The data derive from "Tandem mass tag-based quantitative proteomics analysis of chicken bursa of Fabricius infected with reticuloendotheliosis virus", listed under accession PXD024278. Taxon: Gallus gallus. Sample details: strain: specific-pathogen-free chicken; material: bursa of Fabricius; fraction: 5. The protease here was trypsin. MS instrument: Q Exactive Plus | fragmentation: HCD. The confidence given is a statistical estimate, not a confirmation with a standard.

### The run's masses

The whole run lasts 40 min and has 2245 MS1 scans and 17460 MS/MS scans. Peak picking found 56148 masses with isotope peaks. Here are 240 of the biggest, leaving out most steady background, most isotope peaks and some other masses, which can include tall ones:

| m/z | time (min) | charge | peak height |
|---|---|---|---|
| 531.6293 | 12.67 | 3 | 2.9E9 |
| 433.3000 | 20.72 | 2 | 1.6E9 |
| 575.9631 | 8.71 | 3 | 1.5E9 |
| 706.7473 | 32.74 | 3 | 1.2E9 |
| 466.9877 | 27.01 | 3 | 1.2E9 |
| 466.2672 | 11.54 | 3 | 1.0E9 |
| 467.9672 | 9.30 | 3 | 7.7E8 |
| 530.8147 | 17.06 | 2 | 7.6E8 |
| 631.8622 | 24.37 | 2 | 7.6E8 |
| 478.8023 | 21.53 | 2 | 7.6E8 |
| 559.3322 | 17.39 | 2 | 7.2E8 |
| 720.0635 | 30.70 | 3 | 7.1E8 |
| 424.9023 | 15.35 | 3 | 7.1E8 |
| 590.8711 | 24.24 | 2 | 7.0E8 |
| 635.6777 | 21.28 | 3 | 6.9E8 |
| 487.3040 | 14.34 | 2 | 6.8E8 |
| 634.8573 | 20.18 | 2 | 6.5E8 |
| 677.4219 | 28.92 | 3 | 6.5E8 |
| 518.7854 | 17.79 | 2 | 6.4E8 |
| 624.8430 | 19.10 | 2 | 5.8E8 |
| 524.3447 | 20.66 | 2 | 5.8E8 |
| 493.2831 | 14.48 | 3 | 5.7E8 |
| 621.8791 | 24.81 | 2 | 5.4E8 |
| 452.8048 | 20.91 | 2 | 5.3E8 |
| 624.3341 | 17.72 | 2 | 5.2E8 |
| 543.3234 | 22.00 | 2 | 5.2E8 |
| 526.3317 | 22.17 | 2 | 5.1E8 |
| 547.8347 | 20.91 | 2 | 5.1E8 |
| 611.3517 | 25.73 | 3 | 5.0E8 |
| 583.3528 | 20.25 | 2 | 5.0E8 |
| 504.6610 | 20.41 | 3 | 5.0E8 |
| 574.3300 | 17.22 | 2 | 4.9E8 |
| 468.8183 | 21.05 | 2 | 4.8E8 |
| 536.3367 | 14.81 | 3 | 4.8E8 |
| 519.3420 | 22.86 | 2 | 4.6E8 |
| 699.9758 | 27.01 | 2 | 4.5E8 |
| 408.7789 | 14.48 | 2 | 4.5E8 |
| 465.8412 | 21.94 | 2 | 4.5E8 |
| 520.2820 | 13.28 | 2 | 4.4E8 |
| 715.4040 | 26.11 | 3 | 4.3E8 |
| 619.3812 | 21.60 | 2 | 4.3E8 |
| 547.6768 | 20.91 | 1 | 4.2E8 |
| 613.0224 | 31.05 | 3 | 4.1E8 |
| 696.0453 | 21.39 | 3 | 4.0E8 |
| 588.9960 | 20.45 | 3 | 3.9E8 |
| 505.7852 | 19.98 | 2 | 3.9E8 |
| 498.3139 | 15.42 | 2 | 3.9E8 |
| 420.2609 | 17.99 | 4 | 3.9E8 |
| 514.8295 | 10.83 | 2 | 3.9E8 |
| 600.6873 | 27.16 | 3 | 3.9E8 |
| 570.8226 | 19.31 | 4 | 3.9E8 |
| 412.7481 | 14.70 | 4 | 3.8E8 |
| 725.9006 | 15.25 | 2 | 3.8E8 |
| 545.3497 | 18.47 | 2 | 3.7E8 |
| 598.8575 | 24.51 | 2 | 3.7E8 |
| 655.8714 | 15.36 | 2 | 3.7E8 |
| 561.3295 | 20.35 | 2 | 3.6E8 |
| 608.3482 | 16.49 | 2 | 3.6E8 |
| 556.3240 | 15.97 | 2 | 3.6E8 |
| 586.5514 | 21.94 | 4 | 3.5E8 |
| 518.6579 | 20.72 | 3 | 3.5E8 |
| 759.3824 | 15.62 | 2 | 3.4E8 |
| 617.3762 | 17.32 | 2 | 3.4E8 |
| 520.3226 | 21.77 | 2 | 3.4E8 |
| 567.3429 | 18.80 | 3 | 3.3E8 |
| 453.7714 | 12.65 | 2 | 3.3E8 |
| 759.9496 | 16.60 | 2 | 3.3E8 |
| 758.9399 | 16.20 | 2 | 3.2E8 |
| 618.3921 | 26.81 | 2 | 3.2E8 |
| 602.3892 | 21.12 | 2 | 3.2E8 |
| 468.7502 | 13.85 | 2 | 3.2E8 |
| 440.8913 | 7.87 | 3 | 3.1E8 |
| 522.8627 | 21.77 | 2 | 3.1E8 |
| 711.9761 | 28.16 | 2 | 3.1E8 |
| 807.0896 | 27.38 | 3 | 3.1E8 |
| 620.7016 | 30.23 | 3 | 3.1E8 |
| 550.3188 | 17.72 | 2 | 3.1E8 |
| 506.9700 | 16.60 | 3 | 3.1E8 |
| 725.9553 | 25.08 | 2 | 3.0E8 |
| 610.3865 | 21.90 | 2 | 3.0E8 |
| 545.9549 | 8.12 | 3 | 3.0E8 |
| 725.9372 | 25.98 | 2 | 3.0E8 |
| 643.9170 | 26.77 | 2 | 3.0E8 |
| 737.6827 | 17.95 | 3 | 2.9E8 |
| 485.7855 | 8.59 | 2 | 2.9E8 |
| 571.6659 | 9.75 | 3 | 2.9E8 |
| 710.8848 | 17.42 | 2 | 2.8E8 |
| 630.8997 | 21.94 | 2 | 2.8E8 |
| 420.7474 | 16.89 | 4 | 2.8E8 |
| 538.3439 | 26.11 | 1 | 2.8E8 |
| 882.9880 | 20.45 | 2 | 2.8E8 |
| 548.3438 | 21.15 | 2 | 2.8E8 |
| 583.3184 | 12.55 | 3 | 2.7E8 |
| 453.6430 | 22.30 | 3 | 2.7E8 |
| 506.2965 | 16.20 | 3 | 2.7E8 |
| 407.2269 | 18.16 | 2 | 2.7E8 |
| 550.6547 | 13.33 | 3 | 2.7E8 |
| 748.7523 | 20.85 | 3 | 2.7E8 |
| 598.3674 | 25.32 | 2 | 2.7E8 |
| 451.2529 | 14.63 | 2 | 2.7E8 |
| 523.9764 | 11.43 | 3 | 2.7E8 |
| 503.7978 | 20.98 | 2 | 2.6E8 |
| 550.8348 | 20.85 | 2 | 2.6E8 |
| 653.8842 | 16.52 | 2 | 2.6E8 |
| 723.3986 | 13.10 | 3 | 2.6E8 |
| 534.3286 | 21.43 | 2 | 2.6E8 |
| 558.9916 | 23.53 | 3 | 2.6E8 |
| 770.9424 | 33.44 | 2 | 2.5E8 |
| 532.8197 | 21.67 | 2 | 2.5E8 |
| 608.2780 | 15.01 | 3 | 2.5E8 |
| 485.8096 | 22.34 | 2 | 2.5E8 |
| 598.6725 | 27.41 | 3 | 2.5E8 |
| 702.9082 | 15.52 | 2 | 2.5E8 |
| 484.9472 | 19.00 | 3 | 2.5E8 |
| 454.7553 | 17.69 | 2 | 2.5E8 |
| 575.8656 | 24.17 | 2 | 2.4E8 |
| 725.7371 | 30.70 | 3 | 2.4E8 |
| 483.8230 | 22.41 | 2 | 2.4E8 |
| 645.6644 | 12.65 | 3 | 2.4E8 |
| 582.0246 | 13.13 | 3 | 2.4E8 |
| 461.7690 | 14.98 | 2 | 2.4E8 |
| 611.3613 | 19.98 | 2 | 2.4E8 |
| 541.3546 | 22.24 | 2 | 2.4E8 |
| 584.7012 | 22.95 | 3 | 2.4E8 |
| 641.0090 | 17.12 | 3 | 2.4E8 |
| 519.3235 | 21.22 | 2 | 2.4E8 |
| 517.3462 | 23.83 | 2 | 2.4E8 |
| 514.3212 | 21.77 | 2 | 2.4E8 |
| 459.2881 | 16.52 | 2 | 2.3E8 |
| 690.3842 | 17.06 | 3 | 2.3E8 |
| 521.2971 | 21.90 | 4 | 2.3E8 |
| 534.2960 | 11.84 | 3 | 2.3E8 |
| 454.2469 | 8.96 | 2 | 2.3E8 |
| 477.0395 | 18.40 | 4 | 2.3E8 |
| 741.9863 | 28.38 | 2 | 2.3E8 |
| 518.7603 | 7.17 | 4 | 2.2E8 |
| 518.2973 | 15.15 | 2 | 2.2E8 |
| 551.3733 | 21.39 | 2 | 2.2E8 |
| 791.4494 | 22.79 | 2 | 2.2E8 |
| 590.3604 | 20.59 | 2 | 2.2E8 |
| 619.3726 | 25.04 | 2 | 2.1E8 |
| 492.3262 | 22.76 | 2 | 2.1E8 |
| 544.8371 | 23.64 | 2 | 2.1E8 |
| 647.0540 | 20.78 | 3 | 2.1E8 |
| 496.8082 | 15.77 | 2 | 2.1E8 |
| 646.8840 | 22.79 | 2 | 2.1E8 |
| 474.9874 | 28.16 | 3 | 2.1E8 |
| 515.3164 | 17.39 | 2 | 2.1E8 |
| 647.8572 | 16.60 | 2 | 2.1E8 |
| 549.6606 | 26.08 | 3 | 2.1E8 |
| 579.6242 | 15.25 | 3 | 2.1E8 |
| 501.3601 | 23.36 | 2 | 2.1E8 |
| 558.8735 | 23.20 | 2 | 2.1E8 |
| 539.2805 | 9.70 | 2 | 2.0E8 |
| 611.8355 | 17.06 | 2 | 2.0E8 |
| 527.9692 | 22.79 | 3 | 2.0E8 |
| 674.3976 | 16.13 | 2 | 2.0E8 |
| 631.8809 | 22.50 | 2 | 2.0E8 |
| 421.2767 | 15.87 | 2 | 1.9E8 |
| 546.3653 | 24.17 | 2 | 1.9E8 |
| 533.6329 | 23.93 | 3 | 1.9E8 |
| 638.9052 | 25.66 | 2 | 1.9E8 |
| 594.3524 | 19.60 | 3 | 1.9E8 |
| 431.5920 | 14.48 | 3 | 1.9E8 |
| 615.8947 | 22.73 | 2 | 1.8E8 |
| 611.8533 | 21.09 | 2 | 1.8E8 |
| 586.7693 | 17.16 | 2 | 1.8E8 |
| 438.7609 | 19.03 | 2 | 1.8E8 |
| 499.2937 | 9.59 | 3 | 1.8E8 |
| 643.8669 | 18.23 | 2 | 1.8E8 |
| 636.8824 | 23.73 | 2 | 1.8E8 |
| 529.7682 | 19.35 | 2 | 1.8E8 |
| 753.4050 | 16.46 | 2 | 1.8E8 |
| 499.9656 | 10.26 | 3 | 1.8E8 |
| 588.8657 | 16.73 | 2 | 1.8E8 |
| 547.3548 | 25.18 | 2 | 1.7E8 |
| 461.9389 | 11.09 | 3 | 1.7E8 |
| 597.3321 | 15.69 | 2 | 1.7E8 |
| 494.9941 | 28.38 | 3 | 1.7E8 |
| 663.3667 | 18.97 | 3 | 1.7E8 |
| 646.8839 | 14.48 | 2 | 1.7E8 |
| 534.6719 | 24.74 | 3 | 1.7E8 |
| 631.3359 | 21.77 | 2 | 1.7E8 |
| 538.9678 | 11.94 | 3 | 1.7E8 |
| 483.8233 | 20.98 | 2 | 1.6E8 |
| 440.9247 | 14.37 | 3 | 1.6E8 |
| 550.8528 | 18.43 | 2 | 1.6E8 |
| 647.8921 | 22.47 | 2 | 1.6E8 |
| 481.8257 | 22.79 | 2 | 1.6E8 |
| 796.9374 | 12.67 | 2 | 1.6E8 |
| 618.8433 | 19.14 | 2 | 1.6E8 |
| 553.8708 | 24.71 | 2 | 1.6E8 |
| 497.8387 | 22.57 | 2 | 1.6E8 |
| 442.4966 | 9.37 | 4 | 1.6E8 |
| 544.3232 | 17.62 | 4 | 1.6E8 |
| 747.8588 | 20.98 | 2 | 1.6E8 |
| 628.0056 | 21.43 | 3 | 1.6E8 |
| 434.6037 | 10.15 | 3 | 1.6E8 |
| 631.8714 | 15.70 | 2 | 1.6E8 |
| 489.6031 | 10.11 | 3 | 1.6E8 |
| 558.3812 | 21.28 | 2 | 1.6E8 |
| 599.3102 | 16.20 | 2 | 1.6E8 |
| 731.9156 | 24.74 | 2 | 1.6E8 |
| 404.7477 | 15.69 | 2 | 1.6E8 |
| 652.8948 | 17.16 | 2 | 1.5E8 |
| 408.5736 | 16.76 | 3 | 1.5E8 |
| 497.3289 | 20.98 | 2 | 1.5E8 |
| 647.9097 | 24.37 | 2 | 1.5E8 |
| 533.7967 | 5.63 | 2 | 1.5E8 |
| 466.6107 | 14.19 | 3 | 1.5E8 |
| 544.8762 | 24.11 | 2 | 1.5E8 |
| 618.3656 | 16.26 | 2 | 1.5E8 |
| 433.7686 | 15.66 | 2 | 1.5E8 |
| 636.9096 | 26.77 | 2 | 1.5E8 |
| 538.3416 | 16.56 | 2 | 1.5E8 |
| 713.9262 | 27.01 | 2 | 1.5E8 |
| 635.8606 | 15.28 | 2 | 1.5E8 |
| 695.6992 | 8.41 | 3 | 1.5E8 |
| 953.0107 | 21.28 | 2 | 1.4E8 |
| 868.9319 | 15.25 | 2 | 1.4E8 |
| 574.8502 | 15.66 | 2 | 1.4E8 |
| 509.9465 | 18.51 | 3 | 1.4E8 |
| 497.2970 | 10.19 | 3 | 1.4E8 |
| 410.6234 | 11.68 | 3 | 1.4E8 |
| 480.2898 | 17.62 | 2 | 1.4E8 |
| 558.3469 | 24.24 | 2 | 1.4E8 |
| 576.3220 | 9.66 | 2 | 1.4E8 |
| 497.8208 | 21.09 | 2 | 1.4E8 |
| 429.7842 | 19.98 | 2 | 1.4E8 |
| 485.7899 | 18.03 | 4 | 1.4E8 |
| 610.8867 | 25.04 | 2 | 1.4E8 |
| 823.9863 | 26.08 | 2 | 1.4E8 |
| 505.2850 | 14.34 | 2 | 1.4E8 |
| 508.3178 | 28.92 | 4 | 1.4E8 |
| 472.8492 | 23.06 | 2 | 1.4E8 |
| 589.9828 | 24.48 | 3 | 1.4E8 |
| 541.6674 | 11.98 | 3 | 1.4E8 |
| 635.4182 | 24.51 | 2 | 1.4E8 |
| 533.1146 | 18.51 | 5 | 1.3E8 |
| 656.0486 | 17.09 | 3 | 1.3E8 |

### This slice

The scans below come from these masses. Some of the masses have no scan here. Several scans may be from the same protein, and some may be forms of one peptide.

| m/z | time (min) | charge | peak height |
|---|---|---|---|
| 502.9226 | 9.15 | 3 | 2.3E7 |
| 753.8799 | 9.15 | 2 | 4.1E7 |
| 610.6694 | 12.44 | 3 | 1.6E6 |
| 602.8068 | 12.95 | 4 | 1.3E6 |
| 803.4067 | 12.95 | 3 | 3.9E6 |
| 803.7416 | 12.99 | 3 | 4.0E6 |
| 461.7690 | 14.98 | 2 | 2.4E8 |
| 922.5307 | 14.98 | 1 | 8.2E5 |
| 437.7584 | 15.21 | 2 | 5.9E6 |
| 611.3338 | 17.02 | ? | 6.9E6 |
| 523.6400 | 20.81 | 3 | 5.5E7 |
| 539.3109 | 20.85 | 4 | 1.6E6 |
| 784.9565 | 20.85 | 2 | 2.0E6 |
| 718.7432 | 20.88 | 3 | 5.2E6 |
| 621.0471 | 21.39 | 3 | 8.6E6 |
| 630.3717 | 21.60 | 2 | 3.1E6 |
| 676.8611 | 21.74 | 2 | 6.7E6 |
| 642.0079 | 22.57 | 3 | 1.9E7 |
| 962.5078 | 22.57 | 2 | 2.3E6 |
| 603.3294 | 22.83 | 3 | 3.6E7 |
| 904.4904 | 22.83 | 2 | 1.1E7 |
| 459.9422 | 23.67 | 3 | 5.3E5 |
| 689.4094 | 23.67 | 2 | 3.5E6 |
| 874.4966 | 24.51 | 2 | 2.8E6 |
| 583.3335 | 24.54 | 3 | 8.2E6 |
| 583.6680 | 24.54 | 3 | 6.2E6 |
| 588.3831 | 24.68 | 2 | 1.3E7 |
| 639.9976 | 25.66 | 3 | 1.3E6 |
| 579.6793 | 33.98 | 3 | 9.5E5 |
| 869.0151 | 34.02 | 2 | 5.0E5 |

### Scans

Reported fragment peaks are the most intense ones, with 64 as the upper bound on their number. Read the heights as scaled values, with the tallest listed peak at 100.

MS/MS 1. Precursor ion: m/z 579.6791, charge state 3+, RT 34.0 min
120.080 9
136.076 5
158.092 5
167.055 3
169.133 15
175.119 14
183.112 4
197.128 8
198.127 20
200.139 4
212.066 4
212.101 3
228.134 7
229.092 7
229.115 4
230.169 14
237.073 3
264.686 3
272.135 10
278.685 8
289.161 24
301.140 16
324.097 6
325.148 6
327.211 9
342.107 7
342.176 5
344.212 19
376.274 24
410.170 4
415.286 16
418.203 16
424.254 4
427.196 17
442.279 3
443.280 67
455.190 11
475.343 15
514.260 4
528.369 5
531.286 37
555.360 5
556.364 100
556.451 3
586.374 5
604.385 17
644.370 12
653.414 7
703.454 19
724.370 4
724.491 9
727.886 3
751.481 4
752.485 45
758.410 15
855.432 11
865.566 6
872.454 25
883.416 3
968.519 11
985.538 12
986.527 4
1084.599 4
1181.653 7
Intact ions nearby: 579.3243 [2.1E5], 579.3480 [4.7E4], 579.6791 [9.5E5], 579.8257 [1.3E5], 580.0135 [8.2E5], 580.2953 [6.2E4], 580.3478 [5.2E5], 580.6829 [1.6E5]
Match: [TMT6plex]-NVLPVLNNLLENR, 99%
Fragment assignments: y(1)-NH3 158.092; int PV-CO 169.133; y(1) 175.119; int PV 197.128; int LN-CO 200.139; int LN 228.134; int NN 229.092; cleaved tag 230.169; y(2)-NH3 272.135; y(2) 289.161; int LNN 342.176; b(1) 344.212; a(2) 415.286; y(3) 418.203; int PVLN 424.254; b(2) 443.280; y(4)-NH3 514.260; a(3) 528.369; y(4) 531.286; b(3) 556.364; y(5) 644.370; b(4) 653.414; a(5) 724.491; b(5) 752.485; y(6) 758.410; y(7)-NH3 855.432; b(6) 865.566; y(7) 872.454; y(8)-NH3 968.519; y(8) 985.538; y(9) 1084.599; y(10) 1181.653

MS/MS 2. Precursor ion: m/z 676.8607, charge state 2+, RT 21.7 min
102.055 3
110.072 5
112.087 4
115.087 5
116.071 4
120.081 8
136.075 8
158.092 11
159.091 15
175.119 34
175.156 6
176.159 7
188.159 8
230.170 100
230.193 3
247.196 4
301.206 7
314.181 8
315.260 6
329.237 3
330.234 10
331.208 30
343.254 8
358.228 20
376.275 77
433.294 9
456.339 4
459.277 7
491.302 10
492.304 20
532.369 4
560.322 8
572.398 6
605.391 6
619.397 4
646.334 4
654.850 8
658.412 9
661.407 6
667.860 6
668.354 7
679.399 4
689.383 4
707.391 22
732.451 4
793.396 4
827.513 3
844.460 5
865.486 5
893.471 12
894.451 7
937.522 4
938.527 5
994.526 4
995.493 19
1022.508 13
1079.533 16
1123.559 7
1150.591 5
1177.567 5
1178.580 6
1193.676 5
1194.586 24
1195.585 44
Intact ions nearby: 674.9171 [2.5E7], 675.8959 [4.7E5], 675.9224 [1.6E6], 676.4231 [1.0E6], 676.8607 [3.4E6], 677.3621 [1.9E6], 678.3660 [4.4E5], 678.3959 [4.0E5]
Match: none found

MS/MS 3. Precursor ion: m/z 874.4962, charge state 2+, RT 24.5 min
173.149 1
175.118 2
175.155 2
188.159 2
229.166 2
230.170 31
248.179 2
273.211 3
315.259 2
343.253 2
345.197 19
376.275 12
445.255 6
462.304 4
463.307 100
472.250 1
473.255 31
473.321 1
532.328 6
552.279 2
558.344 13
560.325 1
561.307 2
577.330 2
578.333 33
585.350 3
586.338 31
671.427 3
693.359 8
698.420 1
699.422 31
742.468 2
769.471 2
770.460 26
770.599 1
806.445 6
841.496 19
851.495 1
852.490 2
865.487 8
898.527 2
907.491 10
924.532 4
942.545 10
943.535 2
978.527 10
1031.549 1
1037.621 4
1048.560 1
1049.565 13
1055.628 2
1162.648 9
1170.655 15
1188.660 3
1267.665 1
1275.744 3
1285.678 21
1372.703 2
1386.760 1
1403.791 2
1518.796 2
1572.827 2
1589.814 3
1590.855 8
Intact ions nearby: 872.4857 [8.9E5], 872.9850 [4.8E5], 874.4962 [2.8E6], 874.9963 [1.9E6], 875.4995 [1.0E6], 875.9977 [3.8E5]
Match: [TMT6plex]-DQILAATIDN[Deamidated]SK[TMT6plex], 99%
Fragment assignments: cleaved tag 230.170; b(1) 345.197; y(1) 376.275; a(2) 445.255; y(2) 463.307; b(2) 473.255; a(3) 558.344; y(3)-H2O 560.325; y(3)-NH3 561.307; y(3) 578.333; b(3) 586.338; a(4) 671.427; y(4) 693.359; b(4) 699.422; a(5) 742.468; b(5) 770.460; y(5) 806.445; b(6) 841.496; precursor-H2O^2 865.487; y(6) 907.491; b(7)-H2O 924.532; b(7) 942.545; y(7) 978.527; y(8)-H2O 1031.549; b(8)-H2O 1037.621; y(8) 1049.565; b(8) 1055.628; y(9) 1162.648; b(9) 1170.655; b(10)-H2O 1267.665; y(10) 1275.744; b(10) 1285.678; b(11) 1372.703; y(11)-NH3 1386.760; y(11) 1403.791

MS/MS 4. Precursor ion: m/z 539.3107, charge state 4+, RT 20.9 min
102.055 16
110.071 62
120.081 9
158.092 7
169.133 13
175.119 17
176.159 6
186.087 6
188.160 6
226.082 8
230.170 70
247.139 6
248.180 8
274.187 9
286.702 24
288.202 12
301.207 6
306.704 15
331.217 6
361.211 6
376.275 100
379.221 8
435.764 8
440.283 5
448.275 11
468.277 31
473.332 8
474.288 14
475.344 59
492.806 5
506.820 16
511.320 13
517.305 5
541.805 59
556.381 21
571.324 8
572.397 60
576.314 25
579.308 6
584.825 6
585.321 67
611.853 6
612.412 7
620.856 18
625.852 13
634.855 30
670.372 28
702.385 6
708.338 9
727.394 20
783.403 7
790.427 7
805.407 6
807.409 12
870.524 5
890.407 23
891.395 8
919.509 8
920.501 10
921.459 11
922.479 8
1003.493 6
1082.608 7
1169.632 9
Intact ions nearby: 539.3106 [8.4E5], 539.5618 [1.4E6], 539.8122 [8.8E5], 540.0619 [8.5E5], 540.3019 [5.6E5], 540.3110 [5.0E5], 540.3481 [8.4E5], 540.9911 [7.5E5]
Match: [TMT6plex]-LREELPDSVANEPVK[TMT6plex], 99%
Fragment assignments: immonium E 102.055; int AN-CO 158.092; int AN 186.087; cleaved tag 230.170; y(3)^2 286.702; y(1) 376.275; b(4)^2 379.221; b(5)^2 435.764; y(2) 475.344; b(7)^2 541.805; y(3) 572.397; b(8)-H2O^2 576.314; b(8)^2 585.321; b(9)-H2O^2 625.852; b(9)^2 634.855; b(10)^2 670.372; b(11)^2 727.394; b(12)-NH3^2 783.403; b(5) 870.524; b(7) 1082.608; b(8) 1169.632

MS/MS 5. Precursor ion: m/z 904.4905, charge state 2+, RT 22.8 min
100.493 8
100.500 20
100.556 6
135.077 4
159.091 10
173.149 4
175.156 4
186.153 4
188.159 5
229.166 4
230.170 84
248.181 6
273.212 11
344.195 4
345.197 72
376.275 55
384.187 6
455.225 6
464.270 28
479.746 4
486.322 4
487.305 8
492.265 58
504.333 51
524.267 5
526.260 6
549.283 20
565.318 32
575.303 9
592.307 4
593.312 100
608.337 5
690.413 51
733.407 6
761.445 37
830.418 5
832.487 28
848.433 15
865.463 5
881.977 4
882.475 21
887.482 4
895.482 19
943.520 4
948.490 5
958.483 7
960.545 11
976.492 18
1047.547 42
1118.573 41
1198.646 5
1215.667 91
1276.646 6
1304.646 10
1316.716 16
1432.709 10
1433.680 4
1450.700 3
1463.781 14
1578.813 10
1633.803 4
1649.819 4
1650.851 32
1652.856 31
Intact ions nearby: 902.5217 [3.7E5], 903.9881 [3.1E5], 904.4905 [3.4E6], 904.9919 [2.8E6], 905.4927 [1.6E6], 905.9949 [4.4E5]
Match: [TMT6plex]-DFTPASQAAWQK[TMT6plex], 99%
Fragment assignments: immonium W 159.091; cleaved tag 230.170; b(1) 345.197; y(1) 376.275; int PASQ 384.187; int PASQA 455.225; a(2) 464.270; y(2)-H2O 486.322; y(2)-NH3 487.305; b(2) 492.265; y(2) 504.333; int PASQAA 526.260; a(3) 565.318; b(3)-H2O 575.303; b(3) 593.312; y(9)^2 608.337; y(3) 690.413; y(4) 761.445; b(6)-H2O 830.418; y(5) 832.487; b(6) 848.433; precursor-H2O^2 895.482; y(6)-NH3 943.520; b(7)-H2O 958.483; y(6) 960.545; b(7) 976.492; b(9) 1118.573; y(9)-NH3 1198.646; y(9) 1215.667; a(10) 1276.646; b(10) 1304.646; y(10) 1316.716; b(11) 1432.709; y(11) 1463.781

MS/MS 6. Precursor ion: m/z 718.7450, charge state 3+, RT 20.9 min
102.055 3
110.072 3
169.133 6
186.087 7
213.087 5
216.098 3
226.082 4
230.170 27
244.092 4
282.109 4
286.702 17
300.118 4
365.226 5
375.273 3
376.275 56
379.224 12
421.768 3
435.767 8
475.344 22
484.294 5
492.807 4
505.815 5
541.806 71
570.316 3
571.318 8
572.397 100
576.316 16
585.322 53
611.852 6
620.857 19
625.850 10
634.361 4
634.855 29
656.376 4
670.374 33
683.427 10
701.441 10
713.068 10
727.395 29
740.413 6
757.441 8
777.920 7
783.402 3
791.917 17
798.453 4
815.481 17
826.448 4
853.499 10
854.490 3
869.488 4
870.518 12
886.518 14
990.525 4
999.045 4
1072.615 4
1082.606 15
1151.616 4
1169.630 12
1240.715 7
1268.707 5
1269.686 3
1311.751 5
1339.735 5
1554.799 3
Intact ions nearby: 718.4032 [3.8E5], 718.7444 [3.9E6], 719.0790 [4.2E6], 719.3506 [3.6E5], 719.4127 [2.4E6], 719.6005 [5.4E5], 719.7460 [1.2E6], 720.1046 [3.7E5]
Same neutral mass as scan 4, at another charge and at about the same time. The peaks in common include scan 4's b(8)^2, b(9)^2, b(10)^2, b(11)^2, y(1), y(2), y(3) and y(3)^2.
Match: [TMT6plex]-LREELPDSVANEPVK[TMT6plex], 99%
Fragment assignments: immonium E 102.055; int AN 186.087; int PD 213.087; int NE-CO 216.098; int NE-H2O 226.082; cleaved tag 230.170; int NE 244.092; int PDS-H2O 282.109; y(3)^2 286.702; int PDS 300.118; y(1) 376.275; b(4)^2 379.224; b(5)^2 435.767; y(2) 475.344; b(6)^2 484.294; b(7)^2 541.806; y(3) 572.397; b(8)-H2O^2 576.316; b(8)^2 585.322; b(9)-H2O^2 625.850; b(9)^2 634.855; b(10)^2 670.374; y(4)-H2O 683.427; y(4) 701.441; precursor-NH3^3 713.068; b(11)^2 727.395; b(4)-NH3 740.413; b(4) 757.441; b(12)-NH3^2 783.402; b(12)^2 791.917; y(5)-NH3 798.453; y(5) 815.481; b(5)-NH3 853.499; y(6)-NH3 869.488; b(5) 870.518; y(6) 886.518; y(8) 1072.615; b(7) 1082.606; b(8)-H2O 1151.616; b(8) 1169.630; a(9) 1240.715; b(9) 1268.707; a(10) 1311.751; b(10) 1339.735

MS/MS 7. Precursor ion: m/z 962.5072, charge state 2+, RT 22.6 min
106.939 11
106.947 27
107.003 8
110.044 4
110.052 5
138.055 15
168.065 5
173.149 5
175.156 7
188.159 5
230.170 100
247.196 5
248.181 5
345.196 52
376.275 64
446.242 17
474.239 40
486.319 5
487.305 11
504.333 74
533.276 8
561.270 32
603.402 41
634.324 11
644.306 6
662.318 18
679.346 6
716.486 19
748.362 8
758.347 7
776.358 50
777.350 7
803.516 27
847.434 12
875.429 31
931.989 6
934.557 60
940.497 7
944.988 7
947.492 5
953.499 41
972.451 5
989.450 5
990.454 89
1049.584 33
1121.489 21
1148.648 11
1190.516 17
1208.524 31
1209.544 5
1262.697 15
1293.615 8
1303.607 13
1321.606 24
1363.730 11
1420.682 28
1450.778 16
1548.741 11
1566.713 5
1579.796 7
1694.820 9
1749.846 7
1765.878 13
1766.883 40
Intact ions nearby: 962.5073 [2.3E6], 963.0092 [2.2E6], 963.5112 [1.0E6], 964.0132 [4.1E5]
Match: [TMT6plex]-DESTNVDMSLVQK[TMT6plex], 99%
Fragment assignments: cleaved tag 230.170; b(1) 345.196; y(1) 376.275; a(2) 446.242; b(2) 474.239; y(2)-H2O 486.319; y(2)-NH3 487.305; y(2) 504.333; a(3) 533.276; b(3) 561.270; y(3) 603.402; a(4) 634.324; b(4)-H2O 644.306; b(4) 662.318; y(4) 716.486; a(5) 748.362; b(5)-H2O 758.347; b(5) 776.358; y(5) 803.516; a(6) 847.434; b(6) 875.429; y(6) 934.557; precursor-H2O^2 953.499; b(7)-H2O 972.451; b(7) 990.454; y(7) 1049.584; b(8) 1121.489; y(8) 1148.648; b(9)-H2O 1190.516; b(9) 1208.524; y(9) 1262.697; a(10) 1293.615; b(10)-H2O 1303.607; b(10) 1321.606; y(10) 1363.730; b(11) 1420.682; y(11) 1450.778; b(12) 1548.741

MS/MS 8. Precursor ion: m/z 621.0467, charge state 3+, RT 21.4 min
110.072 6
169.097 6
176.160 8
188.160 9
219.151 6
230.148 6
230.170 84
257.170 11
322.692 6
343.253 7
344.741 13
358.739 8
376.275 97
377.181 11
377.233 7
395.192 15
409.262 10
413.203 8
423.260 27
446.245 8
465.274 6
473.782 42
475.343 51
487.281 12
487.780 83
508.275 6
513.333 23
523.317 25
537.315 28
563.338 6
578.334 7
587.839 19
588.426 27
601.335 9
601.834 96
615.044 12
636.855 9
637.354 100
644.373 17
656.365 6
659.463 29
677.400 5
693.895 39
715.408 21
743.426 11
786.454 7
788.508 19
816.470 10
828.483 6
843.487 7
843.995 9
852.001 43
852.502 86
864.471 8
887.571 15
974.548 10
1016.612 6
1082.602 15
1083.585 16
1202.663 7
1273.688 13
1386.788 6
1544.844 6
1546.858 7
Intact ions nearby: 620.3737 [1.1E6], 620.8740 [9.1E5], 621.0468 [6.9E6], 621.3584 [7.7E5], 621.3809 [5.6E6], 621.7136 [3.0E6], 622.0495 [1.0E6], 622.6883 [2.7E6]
Match: [TMT6plex]-K[TMT6plex]EEEVEALVK[TMT6plex], 99%
Fragment assignments: cleaved tag 230.170; b(2)^2 358.739; y(1) 376.275; b(3)^2 423.260; y(2) 475.343; b(4)^2 487.780; b(5)^2 537.315; y(3) 588.426; b(6)^2 601.834; precursor-H2O^3 615.044; b(7)^2 637.354; y(4) 659.463; b(8)^2 693.895; b(9)^2 743.426; y(5) 788.508; b(3)-NH3 828.483; y(6) 887.571; b(4) 974.548; y(7) 1016.612; b(6) 1202.663; b(7) 1273.688; b(8) 1386.788

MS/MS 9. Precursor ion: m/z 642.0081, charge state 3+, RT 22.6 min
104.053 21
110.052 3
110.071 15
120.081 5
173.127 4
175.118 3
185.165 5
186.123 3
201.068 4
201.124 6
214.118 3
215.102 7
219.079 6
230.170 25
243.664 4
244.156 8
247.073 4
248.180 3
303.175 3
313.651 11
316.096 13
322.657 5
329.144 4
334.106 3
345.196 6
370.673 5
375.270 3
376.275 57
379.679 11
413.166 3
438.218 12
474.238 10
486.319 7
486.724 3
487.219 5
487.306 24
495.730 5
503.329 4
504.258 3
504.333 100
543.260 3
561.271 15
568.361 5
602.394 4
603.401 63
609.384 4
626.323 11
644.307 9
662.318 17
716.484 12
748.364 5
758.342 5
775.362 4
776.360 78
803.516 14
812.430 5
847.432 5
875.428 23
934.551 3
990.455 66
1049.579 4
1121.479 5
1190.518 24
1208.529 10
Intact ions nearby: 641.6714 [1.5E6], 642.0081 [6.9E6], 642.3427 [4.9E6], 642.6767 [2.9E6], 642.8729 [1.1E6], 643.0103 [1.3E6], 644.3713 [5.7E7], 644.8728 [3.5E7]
The same neutral mass as scan 7, at another charge and at about the same time. The peaks in common include that scan's b(9), y(1), y(2), y(3), y(4), y(5), y(6) and y(7).
Match: [TMT6plex]-DESTNVDMSLVQK[TMT6plex], 99%
Fragment assignments: immonium M 104.053; int SL-CO 173.127; int NV-CO 186.123; int MS-H2O 201.068; int SL 201.124; int NV 214.118; int VD 215.102; int MS 219.079; cleaved tag 230.170; y(2)-NH3^2 244.156; int DM 247.073; int DMS-H2O 316.096; int NVD 329.144; int DMS 334.106; b(1) 345.196; y(1) 376.275; b(2) 474.238; y(2)-H2O 486.319; y(2)-NH3 487.306; y(2) 504.333; b(3)-H2O 543.260; b(3) 561.271; y(3) 603.401; b(4)-H2O 644.307; b(4) 662.318; y(4) 716.484; a(5) 748.364; b(5)-H2O 758.342; b(5) 776.360; y(5) 803.516; a(6) 847.432; b(6) 875.428; y(6) 934.551; b(7) 990.455; y(7) 1049.579; b(9)-H2O 1190.518; b(9) 1208.529

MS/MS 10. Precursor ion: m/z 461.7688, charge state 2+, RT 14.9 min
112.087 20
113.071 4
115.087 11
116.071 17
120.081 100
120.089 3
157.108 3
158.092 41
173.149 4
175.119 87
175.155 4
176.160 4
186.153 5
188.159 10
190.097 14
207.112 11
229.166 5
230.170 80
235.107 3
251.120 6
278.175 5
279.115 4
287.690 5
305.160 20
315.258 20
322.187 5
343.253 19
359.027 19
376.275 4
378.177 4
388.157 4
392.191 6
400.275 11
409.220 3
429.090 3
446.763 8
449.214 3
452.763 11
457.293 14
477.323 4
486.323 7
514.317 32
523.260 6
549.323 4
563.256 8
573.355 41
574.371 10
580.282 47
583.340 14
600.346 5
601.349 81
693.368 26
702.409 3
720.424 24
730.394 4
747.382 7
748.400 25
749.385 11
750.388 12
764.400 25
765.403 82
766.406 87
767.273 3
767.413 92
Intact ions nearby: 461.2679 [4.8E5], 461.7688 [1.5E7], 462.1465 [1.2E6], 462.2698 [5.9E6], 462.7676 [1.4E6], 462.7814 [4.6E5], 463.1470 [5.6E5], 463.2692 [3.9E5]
Match: [TMT6plex]-LGGGSFR, 99%
Fragment assignments: immonium R-NH3 112.087; immonium F 120.081; y(1)-H2O 157.108; y(1)-NH3 158.092; y(1) 175.119; int SF-CO 207.112; cleaved tag 230.170; int SF 235.107; y(2)-NH3 305.160; a(1) 315.258; y(2) 322.187; b(1) 343.253; y(3)-NH3 392.191; b(2) 400.275; y(3) 409.220; y(4)-NH3 449.214; precursor-H2O^2 452.763; b(3) 457.293; a(4) 486.323; b(4) 514.317; y(5) 523.260; y(6)-NH3 563.256; a(5) 573.355; y(6) 580.282; b(5)-H2O 583.340; b(5) 601.349

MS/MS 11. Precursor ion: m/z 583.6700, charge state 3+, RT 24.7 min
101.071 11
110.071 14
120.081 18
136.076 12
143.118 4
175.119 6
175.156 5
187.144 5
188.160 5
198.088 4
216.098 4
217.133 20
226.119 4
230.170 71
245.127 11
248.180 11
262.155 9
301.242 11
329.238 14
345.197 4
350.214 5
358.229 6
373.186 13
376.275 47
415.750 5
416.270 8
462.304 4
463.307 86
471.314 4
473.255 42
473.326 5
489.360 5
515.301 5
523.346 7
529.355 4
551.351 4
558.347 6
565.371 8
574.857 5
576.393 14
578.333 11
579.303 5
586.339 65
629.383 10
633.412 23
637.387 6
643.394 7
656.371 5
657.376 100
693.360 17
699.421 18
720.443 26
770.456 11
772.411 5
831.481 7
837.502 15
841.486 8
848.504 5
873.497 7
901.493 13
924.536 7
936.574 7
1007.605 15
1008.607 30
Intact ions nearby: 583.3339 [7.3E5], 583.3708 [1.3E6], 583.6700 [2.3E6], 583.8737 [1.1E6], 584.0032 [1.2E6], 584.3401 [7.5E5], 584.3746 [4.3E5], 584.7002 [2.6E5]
Match: [TMT6plex]-DQILAATIDN[Deamidated]SK[TMT6plex] isolated at M+1, 90%
Fragment assignments: immonium Q 101.071; cleaved tag 230.170; b(1) 345.197; y(1) 376.275; y(2) 463.307; b(2) 473.255; a(3) 558.347; y(3) 578.333; b(3) 586.339; y(4) 693.360; b(4) 699.421; b(5) 770.456; b(7)-H2O 924.536

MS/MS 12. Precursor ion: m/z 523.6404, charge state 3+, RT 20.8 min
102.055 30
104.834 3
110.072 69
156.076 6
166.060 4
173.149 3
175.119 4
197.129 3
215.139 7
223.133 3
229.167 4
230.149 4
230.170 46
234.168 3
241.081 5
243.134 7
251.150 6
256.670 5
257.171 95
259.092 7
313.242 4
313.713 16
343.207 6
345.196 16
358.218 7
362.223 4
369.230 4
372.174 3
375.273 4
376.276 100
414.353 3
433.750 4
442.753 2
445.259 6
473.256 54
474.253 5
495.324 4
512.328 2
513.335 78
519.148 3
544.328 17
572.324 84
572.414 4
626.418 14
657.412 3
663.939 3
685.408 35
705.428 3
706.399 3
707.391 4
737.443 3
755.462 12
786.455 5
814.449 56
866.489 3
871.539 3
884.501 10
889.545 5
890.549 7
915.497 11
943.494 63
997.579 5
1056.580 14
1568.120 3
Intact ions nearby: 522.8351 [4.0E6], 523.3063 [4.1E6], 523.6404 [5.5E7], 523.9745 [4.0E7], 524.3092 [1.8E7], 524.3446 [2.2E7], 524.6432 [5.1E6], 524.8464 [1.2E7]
Match: [TMT6plex]-DQVLEELHK[TMT6plex], 99%
Fragment assignments: immonium E 102.055; immonium H 110.072; int LE-CO 215.139; cleaved tag 230.170; int EE-H2O 241.081; int LE 243.134; int LH 251.150; y(2)^2 257.171; int EE 259.092; y(3)^2 313.713; b(1) 345.196; y(4)-H2O^2 369.230; int LEE 372.174; y(1) 376.276; y(5)-H2O^2 433.750; y(5)^2 442.753; a(2) 445.259; b(2) 473.256; y(2)-H2O 495.324; y(2) 513.335; a(3) 544.328; b(3) 572.324; y(3) 626.418; a(4) 657.412; b(4) 685.408; y(4)-H2O 737.443; y(4) 755.462; a(5) 786.455; b(5) 814.449; y(5)-H2O 866.489; y(5) 884.501; a(6) 915.497; b(6) 943.494; y(6) 997.579; b(7) 1056.580

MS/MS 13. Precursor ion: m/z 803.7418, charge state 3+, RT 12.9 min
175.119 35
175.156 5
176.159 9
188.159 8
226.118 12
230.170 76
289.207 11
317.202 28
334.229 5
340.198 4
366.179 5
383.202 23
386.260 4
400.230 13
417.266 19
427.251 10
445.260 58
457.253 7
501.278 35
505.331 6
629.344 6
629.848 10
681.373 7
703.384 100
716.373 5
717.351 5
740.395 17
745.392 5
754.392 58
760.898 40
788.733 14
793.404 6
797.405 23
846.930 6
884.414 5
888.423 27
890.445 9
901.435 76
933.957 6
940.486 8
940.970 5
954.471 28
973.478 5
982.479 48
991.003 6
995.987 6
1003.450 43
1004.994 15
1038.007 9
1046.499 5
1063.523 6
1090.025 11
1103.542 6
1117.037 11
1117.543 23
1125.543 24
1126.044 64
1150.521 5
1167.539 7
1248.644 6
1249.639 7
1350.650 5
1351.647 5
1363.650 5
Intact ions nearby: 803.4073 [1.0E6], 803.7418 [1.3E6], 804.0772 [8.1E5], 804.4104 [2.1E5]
Match: [TMT6plex]-SQPSSGDDFK[TMT6plex]PSSETPQR isolated at M+1, 99%
Fragment assignments: y(1) 175.119; int QP 226.118; cleaved tag 230.170; a(1) 289.207; b(1) 317.202; y(3)-NH3 383.202; y(3) 400.230; a(2) 417.266; b(2)-H2O 427.251; b(2) 445.260; y(4) 501.278; int FK[TMT6plex] 505.331; b(4) 629.344; y(9)^2 629.848; y(10)^2 703.384; b(5) 716.373; y(6) 717.351; b(10)-H2O^2 745.392; b(10)^2 754.392; y(11)^2 760.898; precursor-H2O^3 797.405; y(8)-NH3 884.414; b(7) 888.423; y(14)^2 890.445; y(8) 901.435; y(15)^2 933.957; b(14)^2 954.471; y(16)-H2O^2 973.478; y(16)^2 982.479; b(15)-H2O^2 995.987; b(8) 1003.450; b(15)^2 1004.994; y(17)^2 1046.499; b(17)^2 1117.543; b(9) 1150.521

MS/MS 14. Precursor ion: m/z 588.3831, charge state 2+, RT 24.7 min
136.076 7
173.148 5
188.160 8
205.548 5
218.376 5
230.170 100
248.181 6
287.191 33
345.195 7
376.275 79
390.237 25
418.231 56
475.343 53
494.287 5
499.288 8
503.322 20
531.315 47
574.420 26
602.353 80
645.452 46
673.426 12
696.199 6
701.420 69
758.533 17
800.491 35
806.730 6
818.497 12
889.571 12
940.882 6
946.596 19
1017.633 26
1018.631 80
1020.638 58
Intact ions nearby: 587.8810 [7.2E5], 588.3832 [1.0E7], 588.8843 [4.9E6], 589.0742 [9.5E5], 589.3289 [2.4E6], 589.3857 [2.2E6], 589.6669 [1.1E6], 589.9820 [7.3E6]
Match: [TMT6plex]-GMLAVVK[TMT6plex], 99%
Fragment assignments: cleaved tag 230.170; b(1) 287.191; y(1) 376.275; a(2) 390.237; b(2) 418.231; y(2) 475.343; a(3) 503.322; b(3) 531.315; b(4) 602.353; y(4) 645.452; a(5) 673.426; b(5) 701.420; y(5) 758.533; b(6) 800.491; y(6) 889.571

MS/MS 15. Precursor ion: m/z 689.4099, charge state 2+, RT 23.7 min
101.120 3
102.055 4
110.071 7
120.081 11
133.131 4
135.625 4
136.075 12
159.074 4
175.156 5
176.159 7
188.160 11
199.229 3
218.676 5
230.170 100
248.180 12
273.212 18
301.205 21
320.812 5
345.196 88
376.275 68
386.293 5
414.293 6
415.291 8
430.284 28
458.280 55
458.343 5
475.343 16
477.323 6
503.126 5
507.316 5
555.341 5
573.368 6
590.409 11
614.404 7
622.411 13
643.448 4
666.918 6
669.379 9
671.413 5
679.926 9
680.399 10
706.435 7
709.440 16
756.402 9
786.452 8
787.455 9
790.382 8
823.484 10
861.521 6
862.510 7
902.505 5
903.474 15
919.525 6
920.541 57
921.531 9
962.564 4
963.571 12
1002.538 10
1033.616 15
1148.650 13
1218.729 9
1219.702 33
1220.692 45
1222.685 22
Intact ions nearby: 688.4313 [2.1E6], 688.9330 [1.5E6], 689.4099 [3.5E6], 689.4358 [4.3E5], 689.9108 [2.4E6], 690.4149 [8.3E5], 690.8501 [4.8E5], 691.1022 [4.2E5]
Match: [TMT6plex]-DLPNSFVK[TMT6plex], 99%
Fragment assignments: immonium F 120.081; cleaved tag 230.170; b(1) 345.196; y(1) 376.275; a(2) 430.284; b(2) 458.280; y(2) 475.343; b(3) 555.341; y(3) 622.411; b(4) 669.379; precursor-H2O^2 680.399; y(4) 709.440; b(5) 756.402; y(5) 823.484; b(6) 903.474; y(6) 920.541; b(7) 1002.538; y(7) 1033.616

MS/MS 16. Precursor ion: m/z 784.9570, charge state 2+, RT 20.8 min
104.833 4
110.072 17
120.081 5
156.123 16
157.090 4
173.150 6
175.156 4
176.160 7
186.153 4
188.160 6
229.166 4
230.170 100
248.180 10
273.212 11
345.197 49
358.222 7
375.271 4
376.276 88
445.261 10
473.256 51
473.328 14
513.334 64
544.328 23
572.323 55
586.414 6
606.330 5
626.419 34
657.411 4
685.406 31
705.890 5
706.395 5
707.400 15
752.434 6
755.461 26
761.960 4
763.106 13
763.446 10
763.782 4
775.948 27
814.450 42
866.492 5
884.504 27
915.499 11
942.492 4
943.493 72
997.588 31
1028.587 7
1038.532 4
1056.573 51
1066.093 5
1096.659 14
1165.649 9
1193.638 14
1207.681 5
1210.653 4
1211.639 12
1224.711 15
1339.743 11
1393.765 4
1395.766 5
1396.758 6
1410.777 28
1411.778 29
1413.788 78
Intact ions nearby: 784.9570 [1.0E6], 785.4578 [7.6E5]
The same neutral mass as scan 12, in a different charge state and at about the same time. The peaks in common include that scan's b(6), b(7), y(1), y(2), y(3), y(4), y(5) and y(6).
Match: [TMT6plex]-DQVLEELHK[TMT6plex], 99%
Fragment assignments: immonium H 110.072; cleaved tag 230.170; b(1) 345.197; y(1) 376.276; a(2) 445.261; b(2) 473.256; y(2) 513.334; a(3) 544.328; b(3) 572.323; y(3) 626.419; a(4) 657.411; b(4) 685.406; y(4) 755.461; precursor-H2O^2 775.948; b(5) 814.450; y(5)-H2O 866.492; y(5) 884.504; a(6) 915.499; b(6) 943.493; y(6) 997.588; a(7) 1028.587; b(7) 1056.573; y(7) 1096.659; a(8) 1165.649; b(8) 1193.638; y(8)-NH3 1207.681; y(8) 1224.711

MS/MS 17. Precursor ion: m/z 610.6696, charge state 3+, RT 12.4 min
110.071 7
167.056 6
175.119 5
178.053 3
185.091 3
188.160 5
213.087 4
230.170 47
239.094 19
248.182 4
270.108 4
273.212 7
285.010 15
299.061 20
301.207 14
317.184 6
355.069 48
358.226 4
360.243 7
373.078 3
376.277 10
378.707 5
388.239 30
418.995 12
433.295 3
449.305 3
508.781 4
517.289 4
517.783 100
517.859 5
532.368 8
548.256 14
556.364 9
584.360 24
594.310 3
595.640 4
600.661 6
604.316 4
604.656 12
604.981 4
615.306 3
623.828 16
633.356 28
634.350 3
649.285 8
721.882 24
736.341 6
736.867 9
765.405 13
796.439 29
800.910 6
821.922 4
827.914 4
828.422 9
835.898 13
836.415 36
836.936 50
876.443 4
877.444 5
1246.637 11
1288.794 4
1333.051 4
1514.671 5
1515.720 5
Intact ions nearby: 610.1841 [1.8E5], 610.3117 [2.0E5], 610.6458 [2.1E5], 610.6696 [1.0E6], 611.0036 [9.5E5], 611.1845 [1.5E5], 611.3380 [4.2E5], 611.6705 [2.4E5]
Match: [TMT6plex]-ASPVPDGSTRPC[Carbamidomethyl]K[TMT6plex], 99%
Fragment assignments: int SP 185.091; int PD 213.087; cleaved tag 230.170; int PDG 270.108; a(1) 273.212; b(1) 301.207; y(3)^2 317.184; a(2) 360.243; y(1) 376.277; b(2) 388.239; y(7)-H2O^2 508.781; y(7)^2 517.783; a(4) 556.364; b(4) 584.360; precursor-H2O^3 604.656; y(9)-NH3^2 615.306; y(9)^2 623.828; y(3) 633.356; y(11)^2 721.882; y(12)^2 765.405; b(6) 796.439; y(9) 1246.637

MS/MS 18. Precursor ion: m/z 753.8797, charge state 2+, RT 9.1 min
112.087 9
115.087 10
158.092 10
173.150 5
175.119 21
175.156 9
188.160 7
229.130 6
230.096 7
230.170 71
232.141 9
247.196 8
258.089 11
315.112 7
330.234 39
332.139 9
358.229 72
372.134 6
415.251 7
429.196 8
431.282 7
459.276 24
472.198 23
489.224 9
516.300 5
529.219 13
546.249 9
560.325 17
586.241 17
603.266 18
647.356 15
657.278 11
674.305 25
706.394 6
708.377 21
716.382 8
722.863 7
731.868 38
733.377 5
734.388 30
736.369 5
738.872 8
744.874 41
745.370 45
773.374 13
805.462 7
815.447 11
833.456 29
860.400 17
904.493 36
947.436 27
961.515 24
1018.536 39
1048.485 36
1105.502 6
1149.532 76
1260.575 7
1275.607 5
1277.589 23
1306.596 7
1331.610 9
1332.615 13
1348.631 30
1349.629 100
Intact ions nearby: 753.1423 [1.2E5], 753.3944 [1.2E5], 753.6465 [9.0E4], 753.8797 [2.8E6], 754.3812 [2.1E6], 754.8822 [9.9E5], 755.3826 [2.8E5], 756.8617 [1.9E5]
Match: [TMT6plex]-QTTSSVAGGPC[Carbamidomethyl]GR, 99%
Fragment assignments: immonium R-NH3 112.087; y(1)-NH3 158.092; y(1) 175.119; int PC[Carbamidomethyl]-CO 230.096; cleaved tag 230.170; y(2) 232.141; int PC[Carbamidomethyl] 258.089; int GPC[Carbamidomethyl] 315.112; a(1) 330.234; b(1) 358.229; int GGPC[Carbamidomethyl] 372.134; a(2) 431.282; b(2) 459.276; y(4)-NH3 472.198; y(4) 489.224; y(5)-NH3 529.219; y(5) 546.249; b(3) 560.325; y(6)-NH3 586.241; y(6) 603.266; b(4) 647.356; y(7)-NH3 657.278; y(7) 674.305; a(5) 706.394; b(5)-H2O 716.382; b(5) 734.388; precursor-H2O^2 744.874; precursor-NH3^2 745.370; y(8) 773.374; a(6) 805.462; b(6)-H2O 815.447; b(6) 833.456; y(9) 860.400; b(7) 904.493; y(10) 947.436; b(8) 961.515; b(9) 1018.536; y(11) 1048.485; y(12) 1149.532

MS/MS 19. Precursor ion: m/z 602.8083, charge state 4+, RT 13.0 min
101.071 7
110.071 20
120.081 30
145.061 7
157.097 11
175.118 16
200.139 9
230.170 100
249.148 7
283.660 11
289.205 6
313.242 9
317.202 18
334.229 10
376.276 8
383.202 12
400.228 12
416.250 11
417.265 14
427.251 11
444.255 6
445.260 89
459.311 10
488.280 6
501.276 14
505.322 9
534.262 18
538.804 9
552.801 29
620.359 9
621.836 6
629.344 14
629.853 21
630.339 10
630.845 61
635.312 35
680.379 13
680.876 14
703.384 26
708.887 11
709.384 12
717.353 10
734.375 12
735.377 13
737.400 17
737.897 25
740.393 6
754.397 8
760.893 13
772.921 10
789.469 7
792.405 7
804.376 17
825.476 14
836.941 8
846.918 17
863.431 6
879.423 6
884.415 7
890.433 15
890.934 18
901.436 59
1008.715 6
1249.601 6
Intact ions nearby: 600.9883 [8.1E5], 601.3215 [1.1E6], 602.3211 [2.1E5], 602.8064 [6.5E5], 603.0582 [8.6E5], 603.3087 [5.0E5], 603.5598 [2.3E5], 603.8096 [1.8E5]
Match: [TMT6plex]-SQPSSGDDFK[TMT6plex]PSSETPQR, 99%
Fragment assignments: immonium Q 101.071; immonium F 120.081; int SG 145.061; y(1) 175.118; cleaved tag 230.170; a(1) 289.205; b(1) 317.202; y(3)-NH3 383.202; y(3) 400.228; a(2) 417.265; b(2)-H2O 427.251; b(2) 445.260; y(4) 501.276; int DFK[TMT6plex] 620.359; b(4) 629.344; y(9)^2 629.853; y(10)^2 703.384; y(6) 717.353; b(10)^2 754.397; y(11)^2 760.893; y(7) 804.376; y(13)^2 846.918; y(8)-NH3 884.415; y(14)^2 890.433; y(14)^2 13C 890.934; y(8) 901.436

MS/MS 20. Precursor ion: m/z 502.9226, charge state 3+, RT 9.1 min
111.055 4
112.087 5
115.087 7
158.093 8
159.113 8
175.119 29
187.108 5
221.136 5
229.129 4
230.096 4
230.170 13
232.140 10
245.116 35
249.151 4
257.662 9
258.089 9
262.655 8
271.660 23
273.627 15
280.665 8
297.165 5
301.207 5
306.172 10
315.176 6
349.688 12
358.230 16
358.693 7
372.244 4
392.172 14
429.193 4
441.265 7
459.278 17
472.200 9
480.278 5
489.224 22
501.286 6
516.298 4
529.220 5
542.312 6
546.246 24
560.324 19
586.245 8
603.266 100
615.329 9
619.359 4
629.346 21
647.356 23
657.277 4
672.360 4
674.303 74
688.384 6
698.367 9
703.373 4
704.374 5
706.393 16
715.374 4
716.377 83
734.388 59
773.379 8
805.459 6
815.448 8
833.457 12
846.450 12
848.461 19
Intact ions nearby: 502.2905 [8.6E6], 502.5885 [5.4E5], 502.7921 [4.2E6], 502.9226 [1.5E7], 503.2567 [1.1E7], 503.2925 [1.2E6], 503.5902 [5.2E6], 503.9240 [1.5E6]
The same neutral mass as scan 18, in a different charge state and at about the same time. Shared peaks include scan 18's b(6), y(1), y(2), y(4), y(5), y(6), y(7) and y(8).
Match: [TMT6plex]-QTTSSVAGGPC[Carbamidomethyl]GR, 99%
Fragment assignments: immonium R-NH3 112.087; y(1)-NH3 158.093; int SV-CO 159.113; y(1) 175.119; int SV 187.108; int PC[Carbamidomethyl]-CO 230.096; cleaved tag 230.170; y(2) 232.140; y(4)^2 245.116; int PC[Carbamidomethyl] 258.089; y(5)^2 273.627; b(1) 358.230; y(3) 392.172; b(2)-H2O 441.265; b(2) 459.278; y(4)-NH3 472.200; y(4) 489.224; y(5)-NH3 529.220; b(3)-H2O 542.312; y(5) 546.246; b(3) 560.324; y(6)-NH3 586.245; y(6) 603.266; a(4) 619.359; b(4)-H2O 629.346; b(4) 647.356; y(7)-NH3 657.277; y(7) 674.303; a(5) 706.393; b(5)-H2O 716.377; b(5) 734.388; y(8) 773.379; a(6) 805.459; b(6)-H2O 815.448; b(6) 833.457

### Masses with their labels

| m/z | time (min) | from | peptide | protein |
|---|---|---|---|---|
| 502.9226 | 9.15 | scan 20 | [TMT6plex]-QTTSSVAGGPC[Carbamidomethyl]GR | KRT19 (or a close relative) |
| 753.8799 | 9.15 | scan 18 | [TMT6plex]-QTTSSVAGGPC[Carbamidomethyl]GR | KRT19 (or a close relative) |
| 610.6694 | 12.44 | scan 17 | [TMT6plex]-ASPVPDGSTRPC[Carbamidomethyl]K[TMT6plex] | MAST2 |
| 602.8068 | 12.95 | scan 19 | [TMT6plex]-SQPSSGDDFK[TMT6plex]PSSETPQR | FAM21C |
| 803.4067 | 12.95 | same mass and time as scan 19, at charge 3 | [TMT6plex]-SQPSSGDDFK[TMT6plex]PSSETPQR | FAM21C |
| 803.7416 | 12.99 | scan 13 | [TMT6plex]-SQPSSGDDFK[TMT6plex]PSSETPQR isolated at M+1 | FAM21C |
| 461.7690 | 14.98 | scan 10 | [TMT6plex]-LGGGSFR | KRT19 (or a close relative) |
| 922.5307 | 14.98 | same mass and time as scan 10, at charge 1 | [TMT6plex]-LGGGSFR | KRT19 (or a close relative) |
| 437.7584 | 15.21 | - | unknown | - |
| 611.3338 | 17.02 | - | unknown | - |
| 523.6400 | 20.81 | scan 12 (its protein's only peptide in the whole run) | [TMT6plex]-DQVLEELHK[TMT6plex] | TPM1 (rests on one peptide) |
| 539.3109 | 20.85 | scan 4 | [TMT6plex]-LREELPDSVANEPVK[TMT6plex] | FAM21C |
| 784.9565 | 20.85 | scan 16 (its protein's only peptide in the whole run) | [TMT6plex]-DQVLEELHK[TMT6plex] | TPM1 (rests on one peptide) |
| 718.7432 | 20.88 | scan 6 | [TMT6plex]-LREELPDSVANEPVK[TMT6plex] | FAM21C |
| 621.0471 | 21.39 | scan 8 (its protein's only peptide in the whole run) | [TMT6plex]-K[TMT6plex]EEEVEALVK[TMT6plex] | Peroxisomal trans-2-enoyl-CoA reductase (Q5ZIG4) (rests on one peptide) |
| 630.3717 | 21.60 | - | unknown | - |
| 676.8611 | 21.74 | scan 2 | unknown | - |
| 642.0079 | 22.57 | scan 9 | [TMT6plex]-DESTNVDMSLVQK[TMT6plex] | ANXA11 |
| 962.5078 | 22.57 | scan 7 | [TMT6plex]-DESTNVDMSLVQK[TMT6plex] | ANXA11 |
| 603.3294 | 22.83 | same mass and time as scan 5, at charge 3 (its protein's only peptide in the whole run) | [TMT6plex]-DFTPASQAAWQK[TMT6plex] | HBE1 (or a close relative) (rests on one peptide) |
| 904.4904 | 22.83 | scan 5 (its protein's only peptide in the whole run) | [TMT6plex]-DFTPASQAAWQK[TMT6plex] | HBE1 (or a close relative) (rests on one peptide) |
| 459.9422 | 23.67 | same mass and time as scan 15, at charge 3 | [TMT6plex]-DLPNSFVK[TMT6plex] | PI4KA |
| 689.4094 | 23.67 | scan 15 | [TMT6plex]-DLPNSFVK[TMT6plex] | PI4KA |
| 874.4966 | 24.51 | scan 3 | [TMT6plex]-DQILAATIDN[Deamidated]SK[TMT6plex] | KRT19 (or a close relative) |
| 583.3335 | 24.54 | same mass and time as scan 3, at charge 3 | [TMT6plex]-DQILAATIDN[Deamidated]SK[TMT6plex] | KRT19 (or a close relative) |
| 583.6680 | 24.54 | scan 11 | [TMT6plex]-DQILAATIDN[Deamidated]SK[TMT6plex] isolated at M+1 | KRT19 (or a close relative) |
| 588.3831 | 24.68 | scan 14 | [TMT6plex]-GMLAVVK[TMT6plex] | ANXA11 |
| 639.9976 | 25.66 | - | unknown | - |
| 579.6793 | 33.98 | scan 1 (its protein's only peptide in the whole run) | [TMT6plex]-NVLPVLNNLLENR | VWA8 (rests on one peptide) |
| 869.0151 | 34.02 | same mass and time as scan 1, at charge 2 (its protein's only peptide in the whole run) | [TMT6plex]-NVLPVLNNLLENR | VWA8 (rests on one peptide) |

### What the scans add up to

- Scans 3, 10, 11, 18 and 20: 3 peptides of Keratin, type I cytoskeletal 19 (KRT19, O93256). These scans cover residues 8-20, 24-30 and 153-164 of its 423 residues.
- Scans 4, 6, 13 and 19: 2 peptides of Family with sequence similarity 21 member C (FAM21C, A0A8V0ZGB1). These scans cover residues 525-542 and 1155-1169 of its 1344 residues.
- Scans 7, 9 and 14: 2 peptides of Annexin (ANXA11, A0A8V0Y3W6). These scans cover residues 376-388 and 450-456 of its 534 residues.